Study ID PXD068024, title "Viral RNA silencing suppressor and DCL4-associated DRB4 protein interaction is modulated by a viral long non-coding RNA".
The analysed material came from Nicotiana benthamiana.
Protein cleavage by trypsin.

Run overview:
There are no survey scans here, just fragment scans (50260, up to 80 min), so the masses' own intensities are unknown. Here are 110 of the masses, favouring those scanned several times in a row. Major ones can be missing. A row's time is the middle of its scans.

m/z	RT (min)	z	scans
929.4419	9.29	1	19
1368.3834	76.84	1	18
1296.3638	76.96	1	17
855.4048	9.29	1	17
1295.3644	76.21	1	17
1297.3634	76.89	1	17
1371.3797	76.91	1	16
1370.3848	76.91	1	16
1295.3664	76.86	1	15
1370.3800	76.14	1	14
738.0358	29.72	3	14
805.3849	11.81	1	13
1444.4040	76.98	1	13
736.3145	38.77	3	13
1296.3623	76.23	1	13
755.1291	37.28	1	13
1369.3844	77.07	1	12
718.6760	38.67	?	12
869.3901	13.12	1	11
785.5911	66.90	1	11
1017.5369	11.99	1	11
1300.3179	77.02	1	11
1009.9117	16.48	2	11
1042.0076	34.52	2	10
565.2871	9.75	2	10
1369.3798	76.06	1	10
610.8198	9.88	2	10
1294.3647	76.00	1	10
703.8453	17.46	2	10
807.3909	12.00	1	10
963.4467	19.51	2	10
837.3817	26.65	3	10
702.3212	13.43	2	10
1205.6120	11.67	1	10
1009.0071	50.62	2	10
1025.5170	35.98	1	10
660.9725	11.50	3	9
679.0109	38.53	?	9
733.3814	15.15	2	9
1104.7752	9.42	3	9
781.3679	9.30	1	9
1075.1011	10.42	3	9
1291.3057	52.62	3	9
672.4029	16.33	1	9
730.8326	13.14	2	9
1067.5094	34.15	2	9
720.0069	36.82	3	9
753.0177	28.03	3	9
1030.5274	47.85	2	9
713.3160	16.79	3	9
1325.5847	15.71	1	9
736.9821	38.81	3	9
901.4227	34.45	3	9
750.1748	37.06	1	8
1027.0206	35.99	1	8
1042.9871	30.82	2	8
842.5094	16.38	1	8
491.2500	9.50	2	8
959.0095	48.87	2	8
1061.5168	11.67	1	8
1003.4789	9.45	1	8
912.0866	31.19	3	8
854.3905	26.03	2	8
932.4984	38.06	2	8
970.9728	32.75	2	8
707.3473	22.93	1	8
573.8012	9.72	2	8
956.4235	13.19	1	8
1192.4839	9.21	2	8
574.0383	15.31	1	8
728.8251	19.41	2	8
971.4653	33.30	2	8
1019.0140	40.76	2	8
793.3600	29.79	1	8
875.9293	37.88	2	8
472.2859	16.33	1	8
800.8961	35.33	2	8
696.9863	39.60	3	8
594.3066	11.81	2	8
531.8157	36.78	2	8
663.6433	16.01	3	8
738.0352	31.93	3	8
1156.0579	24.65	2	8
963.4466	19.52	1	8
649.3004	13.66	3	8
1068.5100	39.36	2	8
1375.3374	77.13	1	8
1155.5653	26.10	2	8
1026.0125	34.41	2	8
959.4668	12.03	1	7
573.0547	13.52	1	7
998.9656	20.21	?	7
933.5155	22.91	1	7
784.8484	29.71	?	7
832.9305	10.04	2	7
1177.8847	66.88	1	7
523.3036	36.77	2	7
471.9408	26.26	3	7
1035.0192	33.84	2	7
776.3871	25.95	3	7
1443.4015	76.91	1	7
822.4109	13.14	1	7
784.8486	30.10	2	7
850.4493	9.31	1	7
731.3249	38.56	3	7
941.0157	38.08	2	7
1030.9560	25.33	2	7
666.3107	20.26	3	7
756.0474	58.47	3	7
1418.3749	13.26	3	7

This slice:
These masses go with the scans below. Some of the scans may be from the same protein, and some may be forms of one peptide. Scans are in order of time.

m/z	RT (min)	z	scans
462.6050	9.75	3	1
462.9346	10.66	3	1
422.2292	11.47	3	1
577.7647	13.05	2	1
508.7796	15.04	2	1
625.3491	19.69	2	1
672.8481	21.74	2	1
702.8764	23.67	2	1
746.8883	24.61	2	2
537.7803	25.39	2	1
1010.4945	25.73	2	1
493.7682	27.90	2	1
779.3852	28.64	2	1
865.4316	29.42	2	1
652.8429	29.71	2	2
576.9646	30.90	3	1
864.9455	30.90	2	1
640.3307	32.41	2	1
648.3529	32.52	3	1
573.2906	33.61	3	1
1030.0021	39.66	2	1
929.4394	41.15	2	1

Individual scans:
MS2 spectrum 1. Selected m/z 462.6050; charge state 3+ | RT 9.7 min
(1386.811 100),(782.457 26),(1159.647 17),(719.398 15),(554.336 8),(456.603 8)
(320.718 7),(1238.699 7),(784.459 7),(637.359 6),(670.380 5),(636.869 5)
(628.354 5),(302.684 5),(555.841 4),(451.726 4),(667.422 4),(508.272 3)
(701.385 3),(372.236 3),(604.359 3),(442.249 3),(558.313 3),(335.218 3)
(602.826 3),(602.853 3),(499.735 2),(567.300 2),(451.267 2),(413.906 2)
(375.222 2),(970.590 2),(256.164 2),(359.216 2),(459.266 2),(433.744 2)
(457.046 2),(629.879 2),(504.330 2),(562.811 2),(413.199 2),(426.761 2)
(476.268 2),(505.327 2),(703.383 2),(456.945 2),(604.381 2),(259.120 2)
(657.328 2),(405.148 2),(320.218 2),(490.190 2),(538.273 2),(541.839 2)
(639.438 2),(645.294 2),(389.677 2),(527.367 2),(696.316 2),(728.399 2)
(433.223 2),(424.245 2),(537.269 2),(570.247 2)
Leading candidate: LIRNGLDTKVEK, almost certain, 99%
Peak identities:
y3	375.222
y5	604.359
y5²⁺	302.684
y6	719.398
y10	1159.647
y11²⁺	636.869
b5	554.336
b6	667.422
b7	782.457
b8²⁺	442.249
b10²⁺	555.841
y6-H2O	701.385
y11-NH3²⁺	628.354
b8-NH3²⁺	433.744
precursor-H2O³⁺	456.603

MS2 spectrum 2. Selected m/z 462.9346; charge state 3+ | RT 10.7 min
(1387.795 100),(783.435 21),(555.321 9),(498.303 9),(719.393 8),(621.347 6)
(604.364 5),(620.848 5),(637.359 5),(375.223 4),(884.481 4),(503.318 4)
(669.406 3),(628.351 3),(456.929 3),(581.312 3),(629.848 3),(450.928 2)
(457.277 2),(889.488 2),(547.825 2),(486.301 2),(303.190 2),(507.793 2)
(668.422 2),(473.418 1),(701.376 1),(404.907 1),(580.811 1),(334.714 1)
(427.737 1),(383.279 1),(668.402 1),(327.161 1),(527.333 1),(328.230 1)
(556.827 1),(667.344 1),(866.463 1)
Compared with scan 1, the neutral mass is about 0.99 Da heavier. Recurring here: scan 1's y3, y5 and y6. Moved by the same mass, divided by the ion's charge: that scan's b5 to 555.321, b6 to 668.402, b7 to 783.435, y11²⁺ to 637.359.
Leading candidate: LIRN[+0.9840]GLDTKVEK, almost certain, 99%
Peak identities:
y3	375.223
y4	503.318
y5	604.364
y6	719.393
y10²⁺	580.811
y11²⁺	637.359
b3	383.279
b4	498.303
b5	555.321
b6	668.402
b7	783.435
b8	884.481
b11²⁺	620.848
y6-H2O	701.376
y11-H2O²⁺	628.351
a5	527.333
precursor-H2O³⁺	456.929
b11²⁺ isotope	621.347

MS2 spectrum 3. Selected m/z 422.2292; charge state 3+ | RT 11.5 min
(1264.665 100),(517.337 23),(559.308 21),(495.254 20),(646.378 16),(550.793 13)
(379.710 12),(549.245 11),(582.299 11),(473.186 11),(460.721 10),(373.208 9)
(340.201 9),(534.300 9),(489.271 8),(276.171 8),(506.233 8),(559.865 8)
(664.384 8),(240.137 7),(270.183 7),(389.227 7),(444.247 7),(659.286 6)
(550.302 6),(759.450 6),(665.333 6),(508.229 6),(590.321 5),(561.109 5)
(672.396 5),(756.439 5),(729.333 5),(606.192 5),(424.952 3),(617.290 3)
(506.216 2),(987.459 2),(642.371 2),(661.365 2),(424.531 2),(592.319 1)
Leading candidate: FKDDIEKLEK, almost certain, 99%
Peak identities:
y4	517.337
y5	646.378
y6	759.450
y8²⁺	495.254
y9²⁺	559.308
y9³⁺	373.208
b2	276.171
b4	506.233
y9-H2O²⁺	550.302
b9-H2O²⁺	550.793
int DDIE	473.186

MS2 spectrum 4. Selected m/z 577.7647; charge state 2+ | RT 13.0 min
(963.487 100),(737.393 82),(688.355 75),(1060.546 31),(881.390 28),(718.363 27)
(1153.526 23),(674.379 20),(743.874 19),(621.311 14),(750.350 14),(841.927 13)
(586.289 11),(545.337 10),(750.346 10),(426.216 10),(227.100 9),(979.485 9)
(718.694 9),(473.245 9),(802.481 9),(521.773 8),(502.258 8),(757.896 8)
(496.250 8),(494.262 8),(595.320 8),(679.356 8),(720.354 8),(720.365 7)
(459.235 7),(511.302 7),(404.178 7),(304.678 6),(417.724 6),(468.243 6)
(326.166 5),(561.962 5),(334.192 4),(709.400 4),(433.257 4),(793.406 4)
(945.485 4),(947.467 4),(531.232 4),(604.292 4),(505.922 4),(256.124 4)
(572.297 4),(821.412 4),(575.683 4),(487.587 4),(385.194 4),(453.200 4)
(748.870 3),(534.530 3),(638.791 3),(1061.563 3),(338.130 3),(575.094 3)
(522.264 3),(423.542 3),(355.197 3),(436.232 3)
Leading candidate: SSVMEQGFNR, more likely than not, 75%
Peak identities:
y3	436.232
y5	621.311
y6	750.350
y7	881.390
y5-NH3	604.292

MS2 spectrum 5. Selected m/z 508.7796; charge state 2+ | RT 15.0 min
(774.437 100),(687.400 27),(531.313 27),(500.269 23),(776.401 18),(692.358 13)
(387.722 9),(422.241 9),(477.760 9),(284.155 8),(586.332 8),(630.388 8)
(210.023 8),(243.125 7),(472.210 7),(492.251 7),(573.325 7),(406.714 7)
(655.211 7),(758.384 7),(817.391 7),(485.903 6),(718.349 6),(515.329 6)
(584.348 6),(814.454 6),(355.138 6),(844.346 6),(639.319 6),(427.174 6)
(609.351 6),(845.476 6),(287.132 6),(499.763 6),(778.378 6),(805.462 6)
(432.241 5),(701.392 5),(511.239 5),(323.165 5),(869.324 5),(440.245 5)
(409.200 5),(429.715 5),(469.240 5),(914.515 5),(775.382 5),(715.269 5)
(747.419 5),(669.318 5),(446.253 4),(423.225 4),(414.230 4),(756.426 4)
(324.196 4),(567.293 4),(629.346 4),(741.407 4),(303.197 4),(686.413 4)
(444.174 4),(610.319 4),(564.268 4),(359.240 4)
Leading candidate: EISGVVEGVK, highly likely, 90%
Peak identities:
y3	303.197
y4	432.241
y5	531.313
y6	630.388
y7	687.400
y8	774.437
y8²⁺	387.722
y4-H2O	414.230
y8-H2O	756.426
precursor-NH3²⁺	500.269

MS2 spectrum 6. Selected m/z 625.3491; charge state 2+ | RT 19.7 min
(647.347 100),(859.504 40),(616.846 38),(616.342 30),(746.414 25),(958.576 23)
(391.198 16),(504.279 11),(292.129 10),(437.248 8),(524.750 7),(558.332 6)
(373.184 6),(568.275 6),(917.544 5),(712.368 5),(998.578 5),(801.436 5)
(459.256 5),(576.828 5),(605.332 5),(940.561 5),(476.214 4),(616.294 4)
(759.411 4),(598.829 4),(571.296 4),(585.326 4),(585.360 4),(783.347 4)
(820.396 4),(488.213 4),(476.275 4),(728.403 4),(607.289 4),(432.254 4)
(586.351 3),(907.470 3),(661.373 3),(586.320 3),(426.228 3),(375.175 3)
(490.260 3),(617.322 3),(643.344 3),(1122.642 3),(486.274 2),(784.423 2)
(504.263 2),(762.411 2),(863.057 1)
Leading candidate: QYVLVGSAGTVR, highly likely, 90%
Peak identities:
y4	432.254
y7	647.347
y8	746.414
y9	859.504
y10	958.576
b2	292.129
b3	391.198
b4	504.279
y8-H2O	728.403
y10-H2O	940.561
b3-H2O	373.184
b4-H2O	486.274
b5-NH3	586.320
b6-NH3	643.344
precursor-H2O²⁺	616.342
precursor-NH3²⁺	616.846

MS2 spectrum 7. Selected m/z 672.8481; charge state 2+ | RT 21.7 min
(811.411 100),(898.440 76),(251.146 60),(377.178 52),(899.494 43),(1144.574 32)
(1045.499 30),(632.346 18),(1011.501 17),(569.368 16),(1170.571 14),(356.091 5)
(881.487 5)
Leading candidate: SLVFSPSLHDSR, almost certain, 99%
Peak identities:
y3	377.178
y7	811.411
y8	898.440
y9	1045.499
y10	1144.574
b11	1170.571

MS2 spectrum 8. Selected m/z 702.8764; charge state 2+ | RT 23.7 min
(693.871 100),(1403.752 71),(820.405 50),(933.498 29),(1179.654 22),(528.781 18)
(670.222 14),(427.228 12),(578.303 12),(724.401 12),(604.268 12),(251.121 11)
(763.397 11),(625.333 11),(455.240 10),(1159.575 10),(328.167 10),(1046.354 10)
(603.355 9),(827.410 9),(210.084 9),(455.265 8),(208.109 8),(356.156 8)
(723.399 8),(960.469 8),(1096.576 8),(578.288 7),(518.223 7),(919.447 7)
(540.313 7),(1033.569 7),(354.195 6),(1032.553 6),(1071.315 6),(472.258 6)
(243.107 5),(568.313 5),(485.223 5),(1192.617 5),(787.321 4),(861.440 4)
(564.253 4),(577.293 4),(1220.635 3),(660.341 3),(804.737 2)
Leading candidate: QPFVIGVSGGTASGK, highly likely, 90%
Peak identities:
y7	577.293
y9	763.397
y10	820.405
y11	933.498
y12	1032.553
y13	1179.654
b4	472.258
b2-H2O	208.109
b3-NH3	356.156
b5-NH3	568.313
b6-NH3	625.333
b7-NH3	724.401
b12-H2O	1096.576
precursor-H2O²⁺	693.871

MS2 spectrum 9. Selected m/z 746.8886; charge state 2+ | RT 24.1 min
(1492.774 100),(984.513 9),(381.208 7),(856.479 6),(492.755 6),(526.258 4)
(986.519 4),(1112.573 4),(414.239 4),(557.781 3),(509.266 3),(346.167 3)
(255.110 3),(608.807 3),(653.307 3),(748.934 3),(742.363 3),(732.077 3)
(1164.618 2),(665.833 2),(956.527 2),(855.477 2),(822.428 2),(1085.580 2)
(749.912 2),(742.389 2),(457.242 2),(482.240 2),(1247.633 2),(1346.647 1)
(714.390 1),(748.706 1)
Leading candidate: GRDINSVLEQYAK, almost certain, 99%
Peak identities:
y3	381.208
y4	509.266
y10	1164.618
b7	742.389
b8	855.477
b9	984.513
b9²⁺	492.755
b10	1112.573
b12	1346.647
precursor	1492.774

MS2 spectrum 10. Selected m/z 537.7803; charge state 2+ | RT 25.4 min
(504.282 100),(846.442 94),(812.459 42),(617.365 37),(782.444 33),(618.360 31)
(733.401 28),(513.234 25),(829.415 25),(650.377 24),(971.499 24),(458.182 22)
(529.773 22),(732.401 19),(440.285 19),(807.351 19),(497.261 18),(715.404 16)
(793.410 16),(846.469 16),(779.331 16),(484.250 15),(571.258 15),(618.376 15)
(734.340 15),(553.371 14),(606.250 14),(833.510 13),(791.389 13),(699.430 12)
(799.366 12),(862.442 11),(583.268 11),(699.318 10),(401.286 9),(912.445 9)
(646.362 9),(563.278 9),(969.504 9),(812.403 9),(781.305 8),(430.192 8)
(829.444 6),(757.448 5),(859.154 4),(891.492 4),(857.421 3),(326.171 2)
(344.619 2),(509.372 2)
Leading candidate: DLNDLPM[+15.9949]LK, almost certain, 98%
Peak identities:
y4	504.282
y5	617.365
y6	732.401
y7	846.442
b4	458.182
b5	571.258
y4-CH4SO	440.285
y5-CH4SO	553.371
y7-NH3	829.415
a4	430.192
int DLP	326.171

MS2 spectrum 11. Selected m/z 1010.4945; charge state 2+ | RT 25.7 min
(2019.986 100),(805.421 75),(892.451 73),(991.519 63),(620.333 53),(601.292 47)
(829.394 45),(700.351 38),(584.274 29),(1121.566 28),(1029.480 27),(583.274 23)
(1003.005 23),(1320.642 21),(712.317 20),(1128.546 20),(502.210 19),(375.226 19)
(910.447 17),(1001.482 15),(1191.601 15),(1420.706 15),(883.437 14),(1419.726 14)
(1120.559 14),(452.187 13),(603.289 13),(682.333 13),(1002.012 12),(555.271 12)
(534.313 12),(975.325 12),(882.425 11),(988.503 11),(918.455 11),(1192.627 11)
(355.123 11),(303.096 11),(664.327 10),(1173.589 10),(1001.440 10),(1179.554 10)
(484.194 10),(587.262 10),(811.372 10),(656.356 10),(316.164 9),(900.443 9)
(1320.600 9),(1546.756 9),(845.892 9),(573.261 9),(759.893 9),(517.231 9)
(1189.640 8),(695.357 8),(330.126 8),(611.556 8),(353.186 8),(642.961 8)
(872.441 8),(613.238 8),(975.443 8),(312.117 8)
Leading candidate: SIEGDVVEAEVSGQSSAISR, almost certain, 99%
Peak identities:
y6	620.333
y8	805.421
y9	892.451
y10	991.519
y11	1120.559
y12	1191.601
y13	1320.642
y14	1419.726
y15²⁺	759.893
y18²⁺	910.447
b5	502.210
b6	601.292
b7	700.351
b8	829.394
b9	900.443
b10	1029.480
b11	1128.546
y12-H2O	1173.589
b6-H2O	583.274
b7-H2O	682.333
b8-H2O	811.372
b9-H2O	882.425
a9	872.441
precursor-H2O²⁺	1001.482
precursor	2019.986

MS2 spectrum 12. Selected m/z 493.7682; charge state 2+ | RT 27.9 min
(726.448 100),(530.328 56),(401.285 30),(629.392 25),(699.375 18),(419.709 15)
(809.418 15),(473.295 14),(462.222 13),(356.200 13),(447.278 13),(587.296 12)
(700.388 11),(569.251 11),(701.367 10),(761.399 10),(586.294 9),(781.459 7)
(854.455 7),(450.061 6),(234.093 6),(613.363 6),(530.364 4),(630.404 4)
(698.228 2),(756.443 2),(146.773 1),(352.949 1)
Leading candidate: EMPVELLR, almost certain, 99%
Peak identities:
y3	401.285
y4	530.328
y5	629.392
y6	726.448

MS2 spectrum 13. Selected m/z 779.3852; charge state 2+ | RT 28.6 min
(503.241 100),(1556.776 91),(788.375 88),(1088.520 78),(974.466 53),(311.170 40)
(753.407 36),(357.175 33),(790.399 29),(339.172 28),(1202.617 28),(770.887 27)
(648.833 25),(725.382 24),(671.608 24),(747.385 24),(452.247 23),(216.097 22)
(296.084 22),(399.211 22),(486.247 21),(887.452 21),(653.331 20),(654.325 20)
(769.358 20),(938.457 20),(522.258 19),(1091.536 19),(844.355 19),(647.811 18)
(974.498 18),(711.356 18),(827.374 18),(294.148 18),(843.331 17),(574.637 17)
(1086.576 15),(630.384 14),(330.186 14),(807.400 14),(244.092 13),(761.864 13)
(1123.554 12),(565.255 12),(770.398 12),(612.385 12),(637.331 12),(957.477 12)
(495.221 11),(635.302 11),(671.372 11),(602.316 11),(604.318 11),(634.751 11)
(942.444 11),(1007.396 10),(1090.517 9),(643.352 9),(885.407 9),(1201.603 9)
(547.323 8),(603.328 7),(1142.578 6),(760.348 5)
Leading candidate: ENLLNSVADVSPDGK, almost certain, 99%
Peak identities:
y5	503.241
y6	602.316
y8	788.375
y9	887.452
y10	974.466
y11	1088.520
y12	1201.603
b2	244.092
b3	357.175
b7	770.398
b11	1142.578
y13-H2O²⁺	648.833
b3-H2O	339.172
b4-H2O	452.247
b6-H2O	653.331
b9-H2O	938.457
a2	216.097
precursor-NH3²⁺	770.887

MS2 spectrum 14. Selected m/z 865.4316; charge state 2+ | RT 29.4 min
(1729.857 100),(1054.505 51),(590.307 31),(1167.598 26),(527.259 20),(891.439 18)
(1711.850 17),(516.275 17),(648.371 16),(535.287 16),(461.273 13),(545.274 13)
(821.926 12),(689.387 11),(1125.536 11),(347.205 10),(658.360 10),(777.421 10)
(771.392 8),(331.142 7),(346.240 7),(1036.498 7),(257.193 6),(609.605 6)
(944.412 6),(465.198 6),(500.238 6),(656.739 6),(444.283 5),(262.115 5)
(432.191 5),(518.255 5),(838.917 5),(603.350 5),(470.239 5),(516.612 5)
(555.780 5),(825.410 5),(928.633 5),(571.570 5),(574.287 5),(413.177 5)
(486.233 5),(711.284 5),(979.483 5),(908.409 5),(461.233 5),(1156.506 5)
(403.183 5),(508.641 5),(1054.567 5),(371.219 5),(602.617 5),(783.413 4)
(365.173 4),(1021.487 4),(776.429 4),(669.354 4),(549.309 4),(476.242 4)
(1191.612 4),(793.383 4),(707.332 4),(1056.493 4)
Leading candidate: STGFGLIYDSVEN[+0.9840]AKK, almost certain, 98%
Peak identities:
y3	346.240
y4	461.273
y5	590.307
y6	689.387
y7	776.429
y8	891.439
y9	1054.505
y10	1167.598
y12²⁺	669.354
y14²⁺	771.392
y15²⁺	821.926
y9-H2O	1036.498
b5-H2O	432.191
b6-H2O	545.274
b7-H2O	658.360
int YDSV	465.198

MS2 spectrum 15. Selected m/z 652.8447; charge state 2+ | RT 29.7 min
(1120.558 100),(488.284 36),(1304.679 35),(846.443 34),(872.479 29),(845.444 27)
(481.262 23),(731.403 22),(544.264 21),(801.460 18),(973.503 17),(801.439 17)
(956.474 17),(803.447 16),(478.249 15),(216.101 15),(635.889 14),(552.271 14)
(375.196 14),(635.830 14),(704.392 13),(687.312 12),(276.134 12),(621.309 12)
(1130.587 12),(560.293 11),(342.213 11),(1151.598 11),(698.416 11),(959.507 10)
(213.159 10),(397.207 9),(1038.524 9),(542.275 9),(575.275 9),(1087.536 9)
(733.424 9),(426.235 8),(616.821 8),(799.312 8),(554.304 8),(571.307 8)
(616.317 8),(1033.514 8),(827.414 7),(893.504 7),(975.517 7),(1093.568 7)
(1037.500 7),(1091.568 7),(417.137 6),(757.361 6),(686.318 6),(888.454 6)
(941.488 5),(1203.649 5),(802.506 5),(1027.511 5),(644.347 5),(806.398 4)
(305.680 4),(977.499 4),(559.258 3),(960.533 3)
Leading candidate: AIFQDELIAER, almost certain, 98%
Peak identities:
y3	375.196
y4	488.284
y7	845.444
y8	973.503
y9	1120.558
b5	575.275
b10	1130.587
y7-H2O	827.414
y8-NH3	956.474
y8-H2O²⁺	478.249
y9-NH3²⁺	552.271
b6-H2O	686.318
b6-NH3	687.312

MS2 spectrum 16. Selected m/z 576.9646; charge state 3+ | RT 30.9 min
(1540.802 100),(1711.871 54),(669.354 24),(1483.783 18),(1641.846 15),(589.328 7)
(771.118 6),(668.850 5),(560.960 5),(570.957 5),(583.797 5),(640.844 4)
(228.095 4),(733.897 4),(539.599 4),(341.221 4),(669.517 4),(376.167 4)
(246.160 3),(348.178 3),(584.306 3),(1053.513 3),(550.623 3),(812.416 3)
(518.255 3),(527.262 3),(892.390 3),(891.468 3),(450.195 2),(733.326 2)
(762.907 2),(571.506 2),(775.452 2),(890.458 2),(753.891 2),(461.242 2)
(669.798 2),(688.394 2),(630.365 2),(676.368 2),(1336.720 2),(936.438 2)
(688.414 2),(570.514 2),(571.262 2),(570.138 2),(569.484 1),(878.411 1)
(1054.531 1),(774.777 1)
Relative to scan 14, the neutral mass is about 0.98 Da lighter. Moved by the same mass, divided by the ion's charge: that scan's y5 to 589.328, y6 to 688.394, y8 to 890.458, y9 to 1053.513, y12²⁺ to 668.850.
Leading candidate: STGFGLIYDSVENAKK, almost certain, 99%
Peak identities:
y5	589.328
y6	688.394
y8	890.458
y9	1053.513
y9²⁺	527.262
y10²⁺	583.797
y12	1336.720
y12²⁺	668.850
y13	1483.783
y14	1540.802
y15	1641.846
b5	450.195
b7	676.368
y9-H2O²⁺	518.255
y15-H2O²⁺	812.416
b3-H2O	228.095
b9-H2O	936.438
precursor-H2O³⁺	570.957
y8 isotope	891.468

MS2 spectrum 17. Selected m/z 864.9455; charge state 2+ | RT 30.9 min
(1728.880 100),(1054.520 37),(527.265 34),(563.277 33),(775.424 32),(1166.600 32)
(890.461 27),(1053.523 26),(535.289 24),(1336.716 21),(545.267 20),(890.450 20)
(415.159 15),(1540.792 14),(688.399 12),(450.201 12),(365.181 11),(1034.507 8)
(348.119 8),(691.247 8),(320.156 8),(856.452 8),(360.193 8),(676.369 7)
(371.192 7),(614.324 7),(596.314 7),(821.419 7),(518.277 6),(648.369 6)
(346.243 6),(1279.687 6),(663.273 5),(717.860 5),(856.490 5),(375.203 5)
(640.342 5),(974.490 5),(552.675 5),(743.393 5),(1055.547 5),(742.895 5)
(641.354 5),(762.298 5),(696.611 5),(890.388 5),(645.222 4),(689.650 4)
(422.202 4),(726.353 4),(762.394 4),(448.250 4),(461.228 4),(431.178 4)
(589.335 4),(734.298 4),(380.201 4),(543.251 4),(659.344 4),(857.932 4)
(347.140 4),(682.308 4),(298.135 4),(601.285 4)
Same neutral mass as scan 16, at another charge and at about the same time. Recurring here: scan 16's b7, y5, y6, y8, y9, y9²⁺, y12 and y14.
Leading candidate: STGFGLIYDSVENAKK, almost certain, 99%
Peak identities:
y3	346.243
y5	589.335
y6	688.399
y7	775.424
y8	890.461
y9	1053.523
y9²⁺	527.265
y10	1166.600
y11	1279.687
y11²⁺	640.342
y12	1336.716
y14	1540.792
y15²⁺	821.419
b5	450.201
b6	563.277
b7	676.369
y14-NH3²⁺	762.394
b6-H2O	545.267
a5	422.202
a6	535.289
a7	648.369
precursor	1728.880
int GFGL	375.203
int DSVE	431.178

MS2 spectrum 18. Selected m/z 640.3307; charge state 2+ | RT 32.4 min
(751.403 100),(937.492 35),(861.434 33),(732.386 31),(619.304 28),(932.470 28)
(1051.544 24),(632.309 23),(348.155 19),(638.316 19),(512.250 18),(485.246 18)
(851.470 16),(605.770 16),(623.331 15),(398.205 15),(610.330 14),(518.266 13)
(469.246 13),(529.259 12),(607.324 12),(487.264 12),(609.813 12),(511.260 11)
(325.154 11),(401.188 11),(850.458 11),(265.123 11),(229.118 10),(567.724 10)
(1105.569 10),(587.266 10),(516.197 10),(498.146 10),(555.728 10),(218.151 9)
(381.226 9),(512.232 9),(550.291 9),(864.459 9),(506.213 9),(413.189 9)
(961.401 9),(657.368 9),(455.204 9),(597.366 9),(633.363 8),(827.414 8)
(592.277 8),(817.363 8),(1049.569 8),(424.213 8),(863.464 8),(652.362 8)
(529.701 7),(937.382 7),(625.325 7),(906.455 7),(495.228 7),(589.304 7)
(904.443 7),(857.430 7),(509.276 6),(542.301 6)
Leading candidate: DINSVLEQYAK, almost certain, 99%
Peak identities:
y2	218.151
y4	509.276
y5	638.316
y6	751.403
y7	850.458
y8	937.492
y8²⁺	469.246
y9	1051.544
b2	229.118
b5	529.259
b3-H2O	325.154
b5-H2O	511.260
b5-NH3	512.232
b6-NH3	625.325

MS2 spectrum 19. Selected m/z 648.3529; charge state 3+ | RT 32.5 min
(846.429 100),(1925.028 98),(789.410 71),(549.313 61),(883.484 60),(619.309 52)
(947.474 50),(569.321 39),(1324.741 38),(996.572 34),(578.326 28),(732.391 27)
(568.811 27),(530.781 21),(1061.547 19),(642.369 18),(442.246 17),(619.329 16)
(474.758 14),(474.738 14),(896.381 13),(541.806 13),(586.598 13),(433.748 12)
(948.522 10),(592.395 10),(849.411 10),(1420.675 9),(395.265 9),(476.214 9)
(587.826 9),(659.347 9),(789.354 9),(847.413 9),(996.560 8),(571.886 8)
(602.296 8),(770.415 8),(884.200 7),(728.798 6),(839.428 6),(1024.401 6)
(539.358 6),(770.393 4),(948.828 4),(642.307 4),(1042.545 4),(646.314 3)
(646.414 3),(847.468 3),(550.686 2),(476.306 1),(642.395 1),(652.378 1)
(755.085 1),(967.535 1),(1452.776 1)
Leading candidate: STGDKPALLLTGGLDETVR, highly likely, 90%
Peak identities:
y5	619.309
y6	732.391
y7	789.410
y8	846.429
y9	947.474
y10²⁺	530.781
b8	770.415
b9	883.484
b9²⁺	442.246
b10	996.572
b11²⁺	549.313
b14	1324.741
y10-H2O	1042.545
y11-H2O²⁺	578.326
b12-H2O²⁺	568.811
int PALL	395.265

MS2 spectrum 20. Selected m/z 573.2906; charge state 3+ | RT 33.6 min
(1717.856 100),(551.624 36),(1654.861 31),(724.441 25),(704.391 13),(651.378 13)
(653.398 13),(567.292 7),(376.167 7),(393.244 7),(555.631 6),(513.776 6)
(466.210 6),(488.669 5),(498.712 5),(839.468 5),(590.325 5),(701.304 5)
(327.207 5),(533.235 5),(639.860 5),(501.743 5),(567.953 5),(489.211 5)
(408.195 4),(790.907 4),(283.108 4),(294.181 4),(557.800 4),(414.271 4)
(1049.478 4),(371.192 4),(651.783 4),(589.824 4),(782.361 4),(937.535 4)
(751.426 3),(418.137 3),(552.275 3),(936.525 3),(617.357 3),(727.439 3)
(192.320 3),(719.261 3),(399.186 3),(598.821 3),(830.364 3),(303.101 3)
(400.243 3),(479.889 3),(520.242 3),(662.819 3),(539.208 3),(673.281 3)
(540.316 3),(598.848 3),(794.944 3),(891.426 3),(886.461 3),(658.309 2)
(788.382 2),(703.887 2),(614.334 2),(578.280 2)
Leading candidate: M[+15.9949]YEVKDPN[+0.9840]AIFVFK, almost certain, 99%
Peak identities:
y2	294.181
y3	393.244
y4	540.316
y5	653.398
y5²⁺	327.207
y6	724.441
y7	839.468
y8	936.525
y10²⁺	590.325
y11²⁺	639.860
y12²⁺	704.391
b4	539.208
b9²⁺	533.235
a2	283.108
precursor-H2O³⁺	567.292
precursor	1717.856
y8 isotope	937.535

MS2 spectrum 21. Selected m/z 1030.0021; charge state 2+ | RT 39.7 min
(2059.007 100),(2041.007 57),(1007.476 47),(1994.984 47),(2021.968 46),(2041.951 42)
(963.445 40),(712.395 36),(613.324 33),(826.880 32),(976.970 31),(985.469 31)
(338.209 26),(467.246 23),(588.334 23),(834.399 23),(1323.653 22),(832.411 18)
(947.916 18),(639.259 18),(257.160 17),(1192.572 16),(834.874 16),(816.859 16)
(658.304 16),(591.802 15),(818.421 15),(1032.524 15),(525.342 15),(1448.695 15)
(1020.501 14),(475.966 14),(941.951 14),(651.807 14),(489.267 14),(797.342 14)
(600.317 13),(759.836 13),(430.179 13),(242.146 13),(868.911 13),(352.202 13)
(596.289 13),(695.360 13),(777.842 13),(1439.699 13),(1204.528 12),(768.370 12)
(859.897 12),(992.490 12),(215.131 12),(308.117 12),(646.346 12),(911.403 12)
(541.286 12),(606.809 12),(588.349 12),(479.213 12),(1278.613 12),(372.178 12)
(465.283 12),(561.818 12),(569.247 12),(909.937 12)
Leading candidate: [-17.0265]-QLIEEVANM[+15.9949]TVDEVDVQK, highly likely, 90%
Peak identities:
y4	489.267
y5	588.334
y7	832.411
y9	1032.524
b3	338.209
b4	467.246
b5	596.289
b6	695.360
y2-H2O	257.160
b12-CH4SO	1278.613

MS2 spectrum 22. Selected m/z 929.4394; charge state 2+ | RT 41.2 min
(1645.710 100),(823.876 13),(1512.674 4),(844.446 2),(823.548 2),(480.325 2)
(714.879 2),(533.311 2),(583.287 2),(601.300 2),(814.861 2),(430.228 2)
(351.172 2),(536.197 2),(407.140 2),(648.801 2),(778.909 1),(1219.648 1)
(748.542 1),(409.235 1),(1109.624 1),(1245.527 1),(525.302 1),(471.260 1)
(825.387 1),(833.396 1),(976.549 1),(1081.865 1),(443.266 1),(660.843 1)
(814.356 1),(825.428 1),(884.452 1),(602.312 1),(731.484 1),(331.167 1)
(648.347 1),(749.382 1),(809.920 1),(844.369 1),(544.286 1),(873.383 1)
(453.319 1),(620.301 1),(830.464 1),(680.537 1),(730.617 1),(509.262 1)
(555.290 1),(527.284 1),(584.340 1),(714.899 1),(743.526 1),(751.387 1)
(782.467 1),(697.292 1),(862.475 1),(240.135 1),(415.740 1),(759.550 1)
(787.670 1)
Leading candidate: VIPGLGEFGDRYFGTDD, highly likely, 85%
Peak identities:
y4	407.140
y7	873.383
y15	1645.710
b5	480.325
y5-H2O	536.197
y15-H2O²⁺	814.356
y15-NH3²⁺	814.861
int PGLGEF	601.300

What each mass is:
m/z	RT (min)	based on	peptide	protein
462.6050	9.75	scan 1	LIRNGLDTKVEK	40S ribosomal protein S24 (A0A1U7XRC3)
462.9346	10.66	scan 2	LIRN[+0.9840]GLDTKVEK	40S ribosomal protein S24 (A0A1U7XRC3)
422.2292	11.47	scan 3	FKDDIEKLEK	E3 ubiquitin-protein ligase RF298 isoform X1 (A0A1U7V7L5)
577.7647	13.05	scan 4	SSVMEQGFNR (uncertain)	Translocase of chloroplast 159, chloroplastic-like (A0AC58TTH2), if the peptide is right
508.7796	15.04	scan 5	EISGVVEGVK	Translocase of chloroplast 159, chloroplastic-like (A0AC58TTH2)
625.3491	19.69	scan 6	QYVLVGSAGTVR	a variant or close relative of Translocase of chloroplast 159, chloroplastic-like (A0AC58TTH2)
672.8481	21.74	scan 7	SLVFSPSLHDSR	WD repeat-containing protein 61-like (A0A1U7WLC1)
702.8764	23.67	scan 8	QPFVIGVSGGTASGK	Uridine kinase (A0A1U7UTE8)
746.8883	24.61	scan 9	GRDINSVLEQYAK	Uridine kinase (A0A1U7UTE8)
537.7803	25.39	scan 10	DLNDLPM[+15.9949]LK	Translocase of chloroplast 159, chloroplastic-like (A0AC58TTH2)
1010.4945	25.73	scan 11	SIEGDVVEAEVSGQSSAISR	Translocase of chloroplast 159, chloroplastic-like (A0AC58TTH2)
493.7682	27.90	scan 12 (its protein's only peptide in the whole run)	EMPVELLR	Protein PAT1 homolog 1-like (A0A1U7Y2F2) (rests on one peptide)
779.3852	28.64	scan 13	ENLLNSVADVSPDGK	Acyl-coenzyme A oxidase (A0A1S3ZF52)
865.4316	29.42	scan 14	STGFGLIYDSVEN[+0.9840]AKK	40S ribosomal protein S24 (A0A1U7XRC3)
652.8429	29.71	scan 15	AIFQDELIAER	E3 ubiquitin-protein ligase RF298 isoform X1 (A0A1U7V7L5)
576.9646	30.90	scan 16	STGFGLIYDSVENAKK	40S ribosomal protein S24 (A0A1U7XRC3)
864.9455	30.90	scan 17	STGFGLIYDSVENAKK	40S ribosomal protein S24 (A0A1U7XRC3)
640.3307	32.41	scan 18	DINSVLEQYAK	Uridine kinase (A0A1U7UTE8)
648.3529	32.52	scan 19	STGDKPALLLTGGLDETVR	a variant or close relative of WD repeat-containing protein 61-like (A0A1U7WLC1)
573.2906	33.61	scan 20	M[+15.9949]YEVKDPN[+0.9840]AIFVFK	40S ribosomal protein S24 (A0A1U7XRC3)
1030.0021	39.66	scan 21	[-17.0265]-QLIEEVANM[+15.9949]TVDEVDVQK	Translocase of chloroplast 159, chloroplastic-like (A0AC58TTH2)
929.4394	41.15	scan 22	VIPGLGEFGDRYFGTDD	Uridine kinase (A0A1U7UTE8)

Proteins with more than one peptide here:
- Scans 1, 2, 14, 16, 17 and 20: 3 peptides of 40S ribosomal protein S24 (LOC104237075, A0A1U7XRC3, Nicotiana sylvestris). These scans cover residues 48-61, 71-86 and 93-104 of its 133 residues.
- Scans 3 and 15: 2 peptides of E3 ubiquitin-protein ligase RF298 isoform X1 (LOC104214428, A0A1U7V7L5, Nicotiana sylvestris). These scans cover residues 692-702 and 772-781 of its 903 residues.
- Scans 5, 6, 10, 11 and 21: 5 peptides of Translocase of chloroplast 159, chloroplastic-like (LOC142161645, A0AC58TTH2, Nicotiana tabacum) or of its close relatives. Scan 4 may belong here too.
- Scans 7 and 19: 2 peptides of WD repeat-containing protein 61-like (LOC104225009, A0A1U7WLC1, Nicotiana sylvestris) or of its close relatives.
- Scans 8, 9, 18 and 22: 4 peptides of Uridine kinase (LOC104210309, A0A1U7UTE8, Nicotiana sylvestris). These scans cover residues 63-77, 211-223 and 469-485 of its 485 residues.